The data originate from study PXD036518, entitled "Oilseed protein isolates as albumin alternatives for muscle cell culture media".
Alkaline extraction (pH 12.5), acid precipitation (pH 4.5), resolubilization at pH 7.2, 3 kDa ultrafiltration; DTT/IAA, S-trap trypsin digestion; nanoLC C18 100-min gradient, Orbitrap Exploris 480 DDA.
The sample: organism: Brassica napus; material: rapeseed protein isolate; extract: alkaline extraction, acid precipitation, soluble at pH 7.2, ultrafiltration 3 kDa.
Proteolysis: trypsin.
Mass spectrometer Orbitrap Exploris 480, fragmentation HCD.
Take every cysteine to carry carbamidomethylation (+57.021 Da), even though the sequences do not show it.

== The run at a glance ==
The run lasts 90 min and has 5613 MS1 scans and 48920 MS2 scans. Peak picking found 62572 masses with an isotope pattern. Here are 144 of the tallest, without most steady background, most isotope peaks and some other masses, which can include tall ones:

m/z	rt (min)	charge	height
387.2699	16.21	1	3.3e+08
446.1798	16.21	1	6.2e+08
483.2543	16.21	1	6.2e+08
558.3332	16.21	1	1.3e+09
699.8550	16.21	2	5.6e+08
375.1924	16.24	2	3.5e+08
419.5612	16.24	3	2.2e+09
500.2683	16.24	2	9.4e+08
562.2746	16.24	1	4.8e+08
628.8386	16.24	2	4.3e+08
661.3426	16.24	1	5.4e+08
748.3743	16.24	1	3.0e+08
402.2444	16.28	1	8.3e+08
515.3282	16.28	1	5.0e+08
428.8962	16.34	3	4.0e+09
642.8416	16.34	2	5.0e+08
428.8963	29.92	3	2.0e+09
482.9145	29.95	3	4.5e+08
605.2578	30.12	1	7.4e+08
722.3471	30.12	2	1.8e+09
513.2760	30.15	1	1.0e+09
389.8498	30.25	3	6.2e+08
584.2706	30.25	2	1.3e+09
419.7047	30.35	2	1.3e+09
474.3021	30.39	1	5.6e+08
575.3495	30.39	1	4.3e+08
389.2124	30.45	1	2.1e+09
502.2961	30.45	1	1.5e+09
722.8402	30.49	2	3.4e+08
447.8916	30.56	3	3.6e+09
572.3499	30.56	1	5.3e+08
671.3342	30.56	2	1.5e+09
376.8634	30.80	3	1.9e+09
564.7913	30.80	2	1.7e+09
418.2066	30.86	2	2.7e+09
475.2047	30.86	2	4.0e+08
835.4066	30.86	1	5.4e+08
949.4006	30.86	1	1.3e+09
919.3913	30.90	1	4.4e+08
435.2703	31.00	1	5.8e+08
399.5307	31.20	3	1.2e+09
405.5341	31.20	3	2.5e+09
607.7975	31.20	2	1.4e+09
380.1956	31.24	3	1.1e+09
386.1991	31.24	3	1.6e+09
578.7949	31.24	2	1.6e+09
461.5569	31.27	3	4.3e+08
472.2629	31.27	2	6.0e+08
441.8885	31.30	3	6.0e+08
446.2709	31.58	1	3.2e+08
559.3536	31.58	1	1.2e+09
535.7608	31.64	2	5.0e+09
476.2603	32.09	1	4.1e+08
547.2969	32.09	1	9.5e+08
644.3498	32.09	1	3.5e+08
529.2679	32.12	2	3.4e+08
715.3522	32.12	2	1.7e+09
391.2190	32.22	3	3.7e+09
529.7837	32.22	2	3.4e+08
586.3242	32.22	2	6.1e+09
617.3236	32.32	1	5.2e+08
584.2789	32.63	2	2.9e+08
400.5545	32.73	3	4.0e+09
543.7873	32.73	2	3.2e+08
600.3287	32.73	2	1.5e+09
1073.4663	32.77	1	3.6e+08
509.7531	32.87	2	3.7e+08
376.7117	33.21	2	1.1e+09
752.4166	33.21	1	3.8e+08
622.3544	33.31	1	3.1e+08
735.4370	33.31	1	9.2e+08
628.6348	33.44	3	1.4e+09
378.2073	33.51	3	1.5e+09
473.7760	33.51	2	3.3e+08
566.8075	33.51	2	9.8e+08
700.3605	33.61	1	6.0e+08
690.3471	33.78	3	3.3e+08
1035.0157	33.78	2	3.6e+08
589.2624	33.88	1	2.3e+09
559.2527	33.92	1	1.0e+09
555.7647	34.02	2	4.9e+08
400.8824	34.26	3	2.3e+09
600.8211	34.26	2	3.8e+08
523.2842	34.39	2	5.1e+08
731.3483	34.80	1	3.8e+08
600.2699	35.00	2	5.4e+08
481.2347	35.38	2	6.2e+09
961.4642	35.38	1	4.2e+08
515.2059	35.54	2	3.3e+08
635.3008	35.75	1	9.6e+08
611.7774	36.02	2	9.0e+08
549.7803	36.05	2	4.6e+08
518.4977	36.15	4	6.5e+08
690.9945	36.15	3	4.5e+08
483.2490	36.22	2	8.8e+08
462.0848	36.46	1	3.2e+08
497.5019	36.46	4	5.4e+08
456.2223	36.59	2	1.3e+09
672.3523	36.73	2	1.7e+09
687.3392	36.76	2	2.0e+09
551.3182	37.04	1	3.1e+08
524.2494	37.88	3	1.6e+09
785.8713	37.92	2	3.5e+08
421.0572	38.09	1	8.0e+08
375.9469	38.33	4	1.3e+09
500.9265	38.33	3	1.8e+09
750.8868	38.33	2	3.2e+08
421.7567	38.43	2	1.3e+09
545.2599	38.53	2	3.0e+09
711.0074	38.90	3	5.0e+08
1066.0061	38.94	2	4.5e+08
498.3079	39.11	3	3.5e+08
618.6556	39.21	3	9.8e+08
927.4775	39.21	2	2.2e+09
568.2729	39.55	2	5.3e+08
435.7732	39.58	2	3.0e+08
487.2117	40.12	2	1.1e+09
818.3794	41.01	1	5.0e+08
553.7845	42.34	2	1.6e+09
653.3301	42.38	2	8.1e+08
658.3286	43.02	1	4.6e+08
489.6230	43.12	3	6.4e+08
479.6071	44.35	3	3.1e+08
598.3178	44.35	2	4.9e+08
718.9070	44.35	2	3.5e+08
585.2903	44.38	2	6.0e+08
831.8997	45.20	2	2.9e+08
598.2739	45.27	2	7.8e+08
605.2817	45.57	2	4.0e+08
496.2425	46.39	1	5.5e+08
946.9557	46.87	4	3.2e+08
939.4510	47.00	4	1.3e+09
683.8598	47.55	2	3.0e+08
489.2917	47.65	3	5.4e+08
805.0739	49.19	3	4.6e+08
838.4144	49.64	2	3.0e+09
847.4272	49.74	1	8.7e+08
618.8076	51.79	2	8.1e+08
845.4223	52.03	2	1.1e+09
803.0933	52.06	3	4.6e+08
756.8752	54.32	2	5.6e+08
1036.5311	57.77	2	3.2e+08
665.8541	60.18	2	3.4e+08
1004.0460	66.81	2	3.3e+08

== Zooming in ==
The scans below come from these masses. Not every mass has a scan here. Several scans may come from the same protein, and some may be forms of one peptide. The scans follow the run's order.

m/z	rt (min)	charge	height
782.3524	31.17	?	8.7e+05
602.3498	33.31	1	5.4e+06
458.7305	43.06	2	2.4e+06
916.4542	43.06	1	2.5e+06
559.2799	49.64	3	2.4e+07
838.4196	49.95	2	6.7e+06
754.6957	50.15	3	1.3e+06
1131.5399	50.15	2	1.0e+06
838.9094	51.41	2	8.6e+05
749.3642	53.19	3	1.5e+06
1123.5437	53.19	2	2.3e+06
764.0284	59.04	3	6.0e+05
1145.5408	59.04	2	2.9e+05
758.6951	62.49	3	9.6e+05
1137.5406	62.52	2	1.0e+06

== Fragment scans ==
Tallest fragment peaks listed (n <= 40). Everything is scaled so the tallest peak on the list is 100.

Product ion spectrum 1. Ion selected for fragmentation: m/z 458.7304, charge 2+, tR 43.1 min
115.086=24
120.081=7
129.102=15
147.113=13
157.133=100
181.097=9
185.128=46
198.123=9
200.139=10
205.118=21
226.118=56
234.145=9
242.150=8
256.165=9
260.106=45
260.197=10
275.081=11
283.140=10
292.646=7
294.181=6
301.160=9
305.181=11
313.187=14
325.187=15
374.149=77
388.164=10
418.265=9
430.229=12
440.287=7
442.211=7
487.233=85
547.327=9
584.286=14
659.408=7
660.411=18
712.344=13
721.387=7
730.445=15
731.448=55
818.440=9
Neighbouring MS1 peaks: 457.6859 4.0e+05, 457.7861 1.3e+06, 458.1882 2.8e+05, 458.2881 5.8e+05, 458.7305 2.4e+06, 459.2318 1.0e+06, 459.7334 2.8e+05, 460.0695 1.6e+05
Proposed peptide: VCNIPQVS
Confidence: fairly high, 95%
Fragment annotation: 205.118 is y2, 260.106 is b2, 325.187 is internal NIP, 374.149 is b3, 388.164 is internal CNI, 430.229 is y4, 487.233 is b4, 584.286 is b5, 712.344 is b6

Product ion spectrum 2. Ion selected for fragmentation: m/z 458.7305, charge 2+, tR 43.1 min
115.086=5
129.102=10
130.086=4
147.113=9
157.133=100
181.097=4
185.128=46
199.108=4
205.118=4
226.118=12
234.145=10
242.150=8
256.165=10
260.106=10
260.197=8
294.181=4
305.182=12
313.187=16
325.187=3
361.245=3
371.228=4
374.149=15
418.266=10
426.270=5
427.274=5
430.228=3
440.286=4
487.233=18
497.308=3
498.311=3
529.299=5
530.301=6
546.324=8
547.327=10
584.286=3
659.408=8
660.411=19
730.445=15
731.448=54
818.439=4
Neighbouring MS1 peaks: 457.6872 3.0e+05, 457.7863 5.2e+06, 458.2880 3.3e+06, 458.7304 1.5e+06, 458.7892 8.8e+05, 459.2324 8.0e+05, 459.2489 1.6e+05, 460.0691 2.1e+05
Same precursor as scan 1 and at about the same time. Recurring here: scan 1's b2, b3, b4, b5, y2 and y4.
Proposed peptide: VCNIPQVS
Confidence: medium, 75%
Close rivals: something else [very low, 25%]
Fragment annotation: 205.118 is y2, 260.106 is b2, 374.149 is b3, 430.228 is y4, 487.233 is b4, 584.286 is b5

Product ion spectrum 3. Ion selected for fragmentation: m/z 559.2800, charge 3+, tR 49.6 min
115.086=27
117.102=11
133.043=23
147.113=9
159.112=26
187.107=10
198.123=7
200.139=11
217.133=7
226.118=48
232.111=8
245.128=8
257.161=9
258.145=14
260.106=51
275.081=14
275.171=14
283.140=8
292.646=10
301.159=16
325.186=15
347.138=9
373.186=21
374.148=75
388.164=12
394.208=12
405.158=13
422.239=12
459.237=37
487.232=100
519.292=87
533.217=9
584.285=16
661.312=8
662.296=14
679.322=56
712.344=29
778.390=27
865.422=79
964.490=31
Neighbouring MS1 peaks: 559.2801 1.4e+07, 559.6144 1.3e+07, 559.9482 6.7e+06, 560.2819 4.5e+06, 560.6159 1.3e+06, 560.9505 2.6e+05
Relative to scan 1, the neutral mass is about 759.37 Da heavier. The peaks in common include that scan's b2, b3, b4, b5 and b6. Shifted by that mass: scan 1's y2 to 964.490 (y8 here).
Proposed peptide: VCNIPQVSVCPFQK
Confidence: high, 99%
Fragment annotation: 133.043 is imm(C(cam)), 147.113 is y1, 159.112 is internal VS-CO, 187.107 is internal VS, 198.123 is internal PQ-CO, 217.133 is internal PF-CO, 226.118 is internal PQ, 232.111 is a2, 245.128 is internal PF, 257.161 is y2-H2O, 258.145 is y2-NH3, 260.106 is b2, 275.081 is internal CN, 275.171 is y2, 325.186 is internal NIP, 347.138 is internal SVC, 373.186 is internal PFQ, 374.148 is b3, 388.164 is internal CNI, 405.158 is internal CPF, 422.239 is y3, 459.237 is a4, 487.232 is b4, 519.292 is y4, 533.217 is internal CPFQ, 584.285 is b5, 662.296 is y5-NH3, 679.322 is y5, 712.344 is b6, 778.390 is y6, 865.422 is y7, 964.490 is y8

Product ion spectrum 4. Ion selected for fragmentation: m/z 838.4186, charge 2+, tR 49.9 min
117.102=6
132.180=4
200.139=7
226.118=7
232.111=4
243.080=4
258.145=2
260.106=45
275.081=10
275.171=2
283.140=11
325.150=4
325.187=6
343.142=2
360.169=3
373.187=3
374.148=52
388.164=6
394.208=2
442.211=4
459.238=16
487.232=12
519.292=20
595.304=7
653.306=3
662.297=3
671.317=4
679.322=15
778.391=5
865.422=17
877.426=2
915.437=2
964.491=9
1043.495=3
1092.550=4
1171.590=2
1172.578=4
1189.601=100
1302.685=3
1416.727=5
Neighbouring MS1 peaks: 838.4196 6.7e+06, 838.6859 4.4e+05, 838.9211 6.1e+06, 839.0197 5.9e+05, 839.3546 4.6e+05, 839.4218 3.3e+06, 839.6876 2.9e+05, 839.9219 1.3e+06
The same neutral mass as scan 3, in a different charge state and at about the same time. Recurring here: scan 3's b3, b4, y2, y4, y5, y6, y7 and y8.
Proposed peptide: VCNIPQVSVCPFQK
Confidence: high, 99%
Fragment annotation: 226.118 is internal PQ, 232.111 is a2, 258.145 is y2-NH3, 260.106 is b2, 275.081 is internal CN, 275.171 is y2, 325.187 is internal NIP, 373.187 is internal PFQ, 374.148 is b3, 388.164 is internal CNI, 459.238 is a4, 487.232 is b4, 519.292 is y4, 595.304 is y10²⁺, 662.297 is y5-NH3, 671.317 is internal PQVSVC, 679.322 is y5, 778.391 is y6, 865.422 is y7, 964.491 is y8, 1092.550 is y9, 1171.590 is y10-H2O, 1172.578 is y10-NH3, 1189.601 is y10, 1302.685 is y11, 1416.727 is y12

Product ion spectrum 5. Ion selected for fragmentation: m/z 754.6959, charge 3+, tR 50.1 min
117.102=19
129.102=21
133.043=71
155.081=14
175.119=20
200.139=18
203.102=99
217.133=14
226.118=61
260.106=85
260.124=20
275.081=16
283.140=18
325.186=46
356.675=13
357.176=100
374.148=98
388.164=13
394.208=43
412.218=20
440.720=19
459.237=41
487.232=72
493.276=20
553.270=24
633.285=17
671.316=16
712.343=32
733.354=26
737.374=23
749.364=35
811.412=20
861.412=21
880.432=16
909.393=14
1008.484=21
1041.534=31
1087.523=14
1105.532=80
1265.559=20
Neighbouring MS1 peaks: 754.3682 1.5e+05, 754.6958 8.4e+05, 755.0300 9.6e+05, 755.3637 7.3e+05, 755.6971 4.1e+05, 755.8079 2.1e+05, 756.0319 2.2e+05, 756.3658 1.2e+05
Compared with scan 4, this peptide measures about 586.24 Da heavier. Shared peaks include scan 4's b2, b3 and b4. Moved by the same mass: scan 4's y2 to 861.412 (y8 here), y4 to 1105.532 (y10 here), y5 to 1265.559 (y11 here).
Proposed peptide: VCNIPQVSVCPFQKTM(+15.99)PGPS
Confidence: high, 99%
Fragment annotation: 133.043 is imm(C(cam)), 155.081 is internal PG, 203.102 is y2, 226.118 is internal PQ, 260.106 is b2, 260.124 is y3, 275.081 is internal CN, 325.186 is internal NIP, 357.176 is y4, 374.148 is b3, 388.164 is internal CNI, 412.218 is internal PQVS, 459.237 is a4, 487.232 is b4, 553.270 is y10²⁺, 633.285 is y11²⁺, 671.316 is internal PQVSVC, 712.343 is b6, 733.354 is y7, 749.364 is internal PFQKTM(+15.99), 811.412 is b7, 861.412 is y8, 880.432 is b8-H2O, 1008.484 is y9, 1041.534 is y10-CH4SO, 1087.523 is y10-H2O, 1105.532 is y10, 1265.559 is y11

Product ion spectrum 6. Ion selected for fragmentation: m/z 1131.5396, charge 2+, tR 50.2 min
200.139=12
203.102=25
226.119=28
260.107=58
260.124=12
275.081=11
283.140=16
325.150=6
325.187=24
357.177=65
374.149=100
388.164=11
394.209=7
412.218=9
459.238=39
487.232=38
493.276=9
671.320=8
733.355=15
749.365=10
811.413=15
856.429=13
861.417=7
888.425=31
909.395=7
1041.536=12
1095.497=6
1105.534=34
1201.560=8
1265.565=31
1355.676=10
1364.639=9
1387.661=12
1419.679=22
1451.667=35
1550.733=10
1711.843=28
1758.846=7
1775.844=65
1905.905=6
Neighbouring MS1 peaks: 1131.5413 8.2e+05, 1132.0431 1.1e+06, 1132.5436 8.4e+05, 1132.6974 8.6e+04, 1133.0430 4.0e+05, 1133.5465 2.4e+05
Same neutral mass as scan 5, at another charge and at about the same time. Recurring here: scan 5's b7, y2, y3, y4, y7, y8, y10 and y11.
Proposed peptide: VCNIPQVSVCPFQKTM(+15.99)PGPS
Confidence: high, 99%
Fragment annotation: 203.102 is y2, 226.119 is internal PQ, 260.107 is b2, 260.124 is y3, 275.081 is internal CN, 325.187 is internal NIP, 357.177 is y4, 374.149 is b3, 388.164 is internal CNI, 412.218 is internal PQVS, 459.238 is a4, 487.232 is b4, 671.320 is internal PQVSVC, 733.355 is y7, 749.365 is internal PFQKTM(+15.99), 811.413 is b7, 856.429 is y16-CH4SO²⁺, 861.417 is y8, 888.425 is y16²⁺, 1041.536 is y10-CH4SO, 1105.534 is y10, 1201.560 is y11-CH4SO, 1265.565 is y11, 1364.639 is y12, 1387.661 is y13-CH4SO, 1451.667 is y13, 1550.733 is y14, 1711.843 is y16-CH4SO, 1775.844 is y16, 1905.905 is b16

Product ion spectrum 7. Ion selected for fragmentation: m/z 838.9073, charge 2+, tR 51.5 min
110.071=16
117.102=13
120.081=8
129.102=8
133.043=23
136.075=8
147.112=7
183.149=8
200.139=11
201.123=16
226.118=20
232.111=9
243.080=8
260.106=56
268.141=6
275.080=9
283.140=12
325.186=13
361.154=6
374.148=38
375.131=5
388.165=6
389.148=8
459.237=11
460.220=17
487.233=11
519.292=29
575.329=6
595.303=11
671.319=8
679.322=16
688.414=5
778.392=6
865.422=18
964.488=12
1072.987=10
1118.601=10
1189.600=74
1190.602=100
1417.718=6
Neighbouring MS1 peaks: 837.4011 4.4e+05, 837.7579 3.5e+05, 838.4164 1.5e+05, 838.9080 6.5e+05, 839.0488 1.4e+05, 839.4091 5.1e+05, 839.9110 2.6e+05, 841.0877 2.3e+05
Proposed peptide: VCN(+0.98)IPQVSVCPFQK
Confidence: low, 40%
Close rivals: VCNIPQ(+0.98)VSVCPFQK [very low, 35%]; VCNIPQVSVCPFQK with an M+1 precursor [very low, 20%]
Fragment annotation (top candidate): 120.081 is imm(F), 129.102 is y1-H2O, 133.043 is imm(C(cam)), 147.112 is y1, 232.111 is a2, 260.106 is b2, 325.186 is internal PQV, 375.131 is b3, 389.148 is internal CN(+0.98)I, 519.292 is y4, 595.303 is y10²⁺, 671.319 is internal PQVSVC, 679.322 is y5, 778.392 is y6, 865.422 is y7, 964.488 is y8, 1189.600 is y10, 1190.602 is y10 M+1, 1417.718 is y12

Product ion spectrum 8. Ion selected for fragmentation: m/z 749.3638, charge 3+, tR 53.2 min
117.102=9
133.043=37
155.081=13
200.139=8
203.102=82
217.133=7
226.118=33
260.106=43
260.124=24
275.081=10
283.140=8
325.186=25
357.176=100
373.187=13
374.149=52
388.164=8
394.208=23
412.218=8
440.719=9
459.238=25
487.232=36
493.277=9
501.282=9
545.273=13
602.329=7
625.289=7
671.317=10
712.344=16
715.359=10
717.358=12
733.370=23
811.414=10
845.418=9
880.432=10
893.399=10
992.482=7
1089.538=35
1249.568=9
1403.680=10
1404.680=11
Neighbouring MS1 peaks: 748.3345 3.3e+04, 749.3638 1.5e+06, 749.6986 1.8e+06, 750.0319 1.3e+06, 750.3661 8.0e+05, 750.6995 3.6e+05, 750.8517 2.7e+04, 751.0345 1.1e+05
Compared with scan 6, this peptide measures about 16.00 Da lighter. The peaks in common include that scan's b2, b3, b4, b7, y2, y3 and y4. Moved by the same mass, divided by the ion's charge: that scan's y7 to 717.358, y8 to 845.418, y10 to 1089.538, y11 to 1249.568, y16²⁺ to 880.432.
Proposed peptide: VCNIPQVSVCPFQKTMPGPS
Confidence: high, 99%
Fragment annotation: 133.043 is imm(C(cam)), 155.081 is internal PG, 203.102 is y2, 226.118 is internal PQ, 260.106 is b2, 260.124 is y3, 275.081 is internal CN, 325.186 is internal NIP, 357.176 is y4, 373.187 is internal PFQ, 374.149 is b3, 388.164 is internal CNI, 412.218 is internal PQVS, 459.238 is a4, 487.232 is b4, 501.282 is internal PFQK, 545.273 is y10²⁺, 602.329 is internal PFQKT, 625.289 is y11²⁺, 671.317 is internal PQVSVC, 712.344 is b6, 717.358 is y7, 733.370 is internal PFQKTM, 811.414 is b7, 845.418 is y8, 880.432 is y16²⁺, 992.482 is y9, 1089.538 is y10, 1249.568 is y11

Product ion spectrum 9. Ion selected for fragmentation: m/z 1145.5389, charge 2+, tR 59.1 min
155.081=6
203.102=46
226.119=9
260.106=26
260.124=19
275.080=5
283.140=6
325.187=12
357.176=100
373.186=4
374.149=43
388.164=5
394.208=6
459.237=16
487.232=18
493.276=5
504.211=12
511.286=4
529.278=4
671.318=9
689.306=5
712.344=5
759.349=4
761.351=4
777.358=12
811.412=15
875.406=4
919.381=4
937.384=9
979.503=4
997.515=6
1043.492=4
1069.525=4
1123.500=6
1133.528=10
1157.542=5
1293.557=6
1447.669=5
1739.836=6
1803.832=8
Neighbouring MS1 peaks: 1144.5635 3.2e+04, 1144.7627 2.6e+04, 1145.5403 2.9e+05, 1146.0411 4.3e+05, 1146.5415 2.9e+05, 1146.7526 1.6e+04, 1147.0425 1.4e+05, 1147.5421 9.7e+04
Compared with scan 5, this peptide measures about 28.00 Da heavier. Recurring here: scan 5's b2, b3, b4, b6, b7, y2, y3 and y4. Shifted by that mass: scan 5's y7 to 761.351, y10 to 1133.528, y11 to 1293.557.
Proposed peptide: VCNIPQVSVCPFQK(+27.99)TM(+15.99)PGPS
Confidence: fairly high, 90%
Fragment annotation: 155.081 is internal PG, 203.102 is y2, 226.119 is internal PQ, 260.106 is b2, 260.124 is y3, 275.080 is internal CN, 325.187 is internal NIP, 357.176 is y4, 373.186 is internal PFQ, 374.149 is b3, 388.164 is internal CNI, 459.237 is a4, 487.232 is b4, 504.211 is y5, 511.286 is internal PQVSV, 529.278 is internal PFQK(+27.99), 671.318 is internal PQVSVC, 712.344 is b6, 761.351 is y7, 777.358 is internal PFQK(+27.99)TM(+15.99), 811.412 is b7, 979.503 is b9-H2O, 997.515 is b9, 1069.525 is y10-CH4SO, 1133.528 is y10, 1157.542 is b10, 1293.557 is y11, 1739.836 is y16-CH4SO, 1803.832 is y16

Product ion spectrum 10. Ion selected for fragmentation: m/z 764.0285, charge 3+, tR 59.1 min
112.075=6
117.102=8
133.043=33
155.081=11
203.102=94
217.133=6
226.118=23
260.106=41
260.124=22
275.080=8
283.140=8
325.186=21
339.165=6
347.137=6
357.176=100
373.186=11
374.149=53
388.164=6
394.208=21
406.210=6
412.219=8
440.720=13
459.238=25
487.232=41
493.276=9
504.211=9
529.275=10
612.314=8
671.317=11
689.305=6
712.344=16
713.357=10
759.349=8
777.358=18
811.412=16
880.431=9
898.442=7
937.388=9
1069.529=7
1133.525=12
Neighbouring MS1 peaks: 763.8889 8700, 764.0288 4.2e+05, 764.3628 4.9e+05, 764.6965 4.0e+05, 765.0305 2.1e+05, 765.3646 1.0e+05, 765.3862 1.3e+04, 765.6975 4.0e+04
The same neutral mass as scan 9, at another charge and at about the same time. Recurring here: that scan's b4, b6, b7, y2, y3, y4, y5 and y10.
Proposed peptide: VCNIPQVSVCPFQK(+27.99)TM(+15.99)PGPS
Confidence: fairly high, 85%
Close rivals: something else [very low, 15%]
Fragment annotation: 133.043 is imm(C(cam)), 155.081 is internal PG, 203.102 is y2, 226.118 is internal PQ, 260.106 is b2, 260.124 is y3, 275.080 is internal CN, 325.186 is internal NIP, 339.165 is y4-H2O, 347.137 is internal SVC, 357.176 is y4, 373.186 is internal PFQ, 374.149 is b3, 388.164 is internal CNI, 412.219 is internal PQVS, 459.238 is a4, 487.232 is b4, 504.211 is y5, 529.275 is internal PFQK(+27.99), 671.317 is internal PQVSVC, 712.344 is b6, 777.358 is internal PFQK(+27.99)TM(+15.99), 811.412 is b7, 880.431 is b8-H2O, 898.442 is b8, 1069.529 is y10-CH4SO, 1133.525 is y10

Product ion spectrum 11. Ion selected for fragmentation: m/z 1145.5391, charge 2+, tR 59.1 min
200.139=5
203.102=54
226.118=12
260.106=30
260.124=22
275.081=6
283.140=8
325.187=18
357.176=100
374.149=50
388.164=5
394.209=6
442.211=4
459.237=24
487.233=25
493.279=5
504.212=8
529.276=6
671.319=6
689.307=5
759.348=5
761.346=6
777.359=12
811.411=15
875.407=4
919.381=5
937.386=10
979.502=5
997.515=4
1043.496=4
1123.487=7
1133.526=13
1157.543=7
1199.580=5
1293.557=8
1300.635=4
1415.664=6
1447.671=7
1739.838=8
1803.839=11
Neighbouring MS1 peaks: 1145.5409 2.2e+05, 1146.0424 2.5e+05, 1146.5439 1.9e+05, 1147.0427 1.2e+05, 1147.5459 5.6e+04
Same neutral mass as scan 10, in a different charge state and at about the same time. Shared peaks include scan 10's b3, b4, b7, y2, y3, y4, y5 and y10.
Proposed peptide: VCNIPQVSVCPFQK(+27.99)TM(+15.99)PGPS
Confidence: fairly high, 90%
Fragment annotation: 203.102 is y2, 226.118 is internal PQ, 260.106 is b2, 260.124 is y3, 275.081 is internal CN, 325.187 is internal NIP, 357.176 is y4, 374.149 is b3, 388.164 is internal CNI, 459.237 is a4, 487.233 is b4, 504.212 is y5, 529.276 is internal PFQK(+27.99), 671.319 is internal PQVSVC, 761.346 is y7, 777.359 is internal PFQK(+27.99)TM(+15.99), 811.411 is b7, 979.502 is b9-H2O, 997.515 is b9, 1133.526 is y10, 1157.543 is b10, 1293.557 is y11, 1415.664 is y13-CH4SO, 1739.838 is y16-CH4SO, 1803.839 is y16

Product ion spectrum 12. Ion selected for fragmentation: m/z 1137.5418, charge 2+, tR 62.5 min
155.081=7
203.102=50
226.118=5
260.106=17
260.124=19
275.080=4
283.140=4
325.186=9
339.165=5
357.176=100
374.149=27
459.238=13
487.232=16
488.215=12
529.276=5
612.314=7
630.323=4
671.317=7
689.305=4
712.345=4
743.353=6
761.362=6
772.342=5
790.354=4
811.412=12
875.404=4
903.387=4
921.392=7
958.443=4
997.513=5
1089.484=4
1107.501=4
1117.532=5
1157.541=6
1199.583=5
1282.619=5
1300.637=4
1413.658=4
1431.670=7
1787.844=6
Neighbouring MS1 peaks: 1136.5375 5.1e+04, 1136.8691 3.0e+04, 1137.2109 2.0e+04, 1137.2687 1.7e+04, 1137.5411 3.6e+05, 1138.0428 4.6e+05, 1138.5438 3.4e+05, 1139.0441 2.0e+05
Relative to scan 9, this peptide measures about 15.99 Da lighter. The peaks in common include scan 9's b4, b6, b7, b9, b10, y2, y3 and y4. Moved by the same mass: scan 9's y5 to 488.215, y10 to 1117.532, y16 to 1787.844.
Proposed peptide: VCNIPQVSVCPFQK(+27.99)TMPGPS
Confidence: fairly high, 90%
Fragment annotation: 155.081 is internal PG, 203.102 is y2, 226.118 is internal PQ, 260.106 is b2, 260.124 is y3, 275.080 is internal CN, 325.186 is internal NIP, 339.165 is y4-H2O, 357.176 is y4, 374.149 is b3, 459.238 is a4, 487.232 is b4, 488.215 is y5, 529.276 is internal PFQK(+27.99), 630.323 is internal PFQK(+27.99)T, 671.317 is internal PQVSVC, 712.345 is b6, 761.362 is internal PFQK(+27.99)TM, 811.412 is b7, 997.513 is b9, 1117.532 is y10, 1157.541 is b10, 1787.844 is y16

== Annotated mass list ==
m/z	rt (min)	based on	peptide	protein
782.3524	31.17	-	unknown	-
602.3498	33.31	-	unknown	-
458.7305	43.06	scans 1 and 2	VCNIPQVS	NAP1 (or a close relative)
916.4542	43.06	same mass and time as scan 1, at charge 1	VCNIPQVS	NAP1 (or a close relative)
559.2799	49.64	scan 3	VCNIPQVSVCPFQK	NAP1 (or a close relative)
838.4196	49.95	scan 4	VCNIPQVSVCPFQK	NAP1 (or a close relative)
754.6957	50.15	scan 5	VCNIPQVSVCPFQKTM(+15.99)PGPS	NAP1 (or a close relative)
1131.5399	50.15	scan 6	VCNIPQVSVCPFQKTM(+15.99)PGPS	NAP1 (or a close relative)
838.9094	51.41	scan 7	VCN(+0.98)IPQVSVCPFQK (modification uncertain)	NAP1 (or a close relative)
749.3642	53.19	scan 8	VCNIPQVSVCPFQKTMPGPS	NAP1 (or a close relative)
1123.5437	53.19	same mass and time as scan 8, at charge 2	VCNIPQVSVCPFQKTMPGPS	NAP1 (or a close relative)
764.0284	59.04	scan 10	VCNIPQVSVCPFQK(+27.99)TM(+15.99)PGPS	NAP1 (or a close relative)
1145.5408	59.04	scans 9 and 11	VCNIPQVSVCPFQK(+27.99)TM(+15.99)PGPS	NAP1 (or a close relative)
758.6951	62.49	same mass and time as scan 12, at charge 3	VCNIPQVSVCPFQK(+27.99)TMPGPS	NAP1 (or a close relative)
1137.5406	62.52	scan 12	VCNIPQVSVCPFQK(+27.99)TMPGPS	NAP1 (or a close relative)

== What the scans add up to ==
- Scans 1, 3, 4, 5, 6, 7, 8, 9, 10, 11 and 12: 3 peptides of Napin (NAP1, P17333). These scans cover residues 160-179 of its 180 residues. Each could also come from a close relative. Scan 2 may belong here too.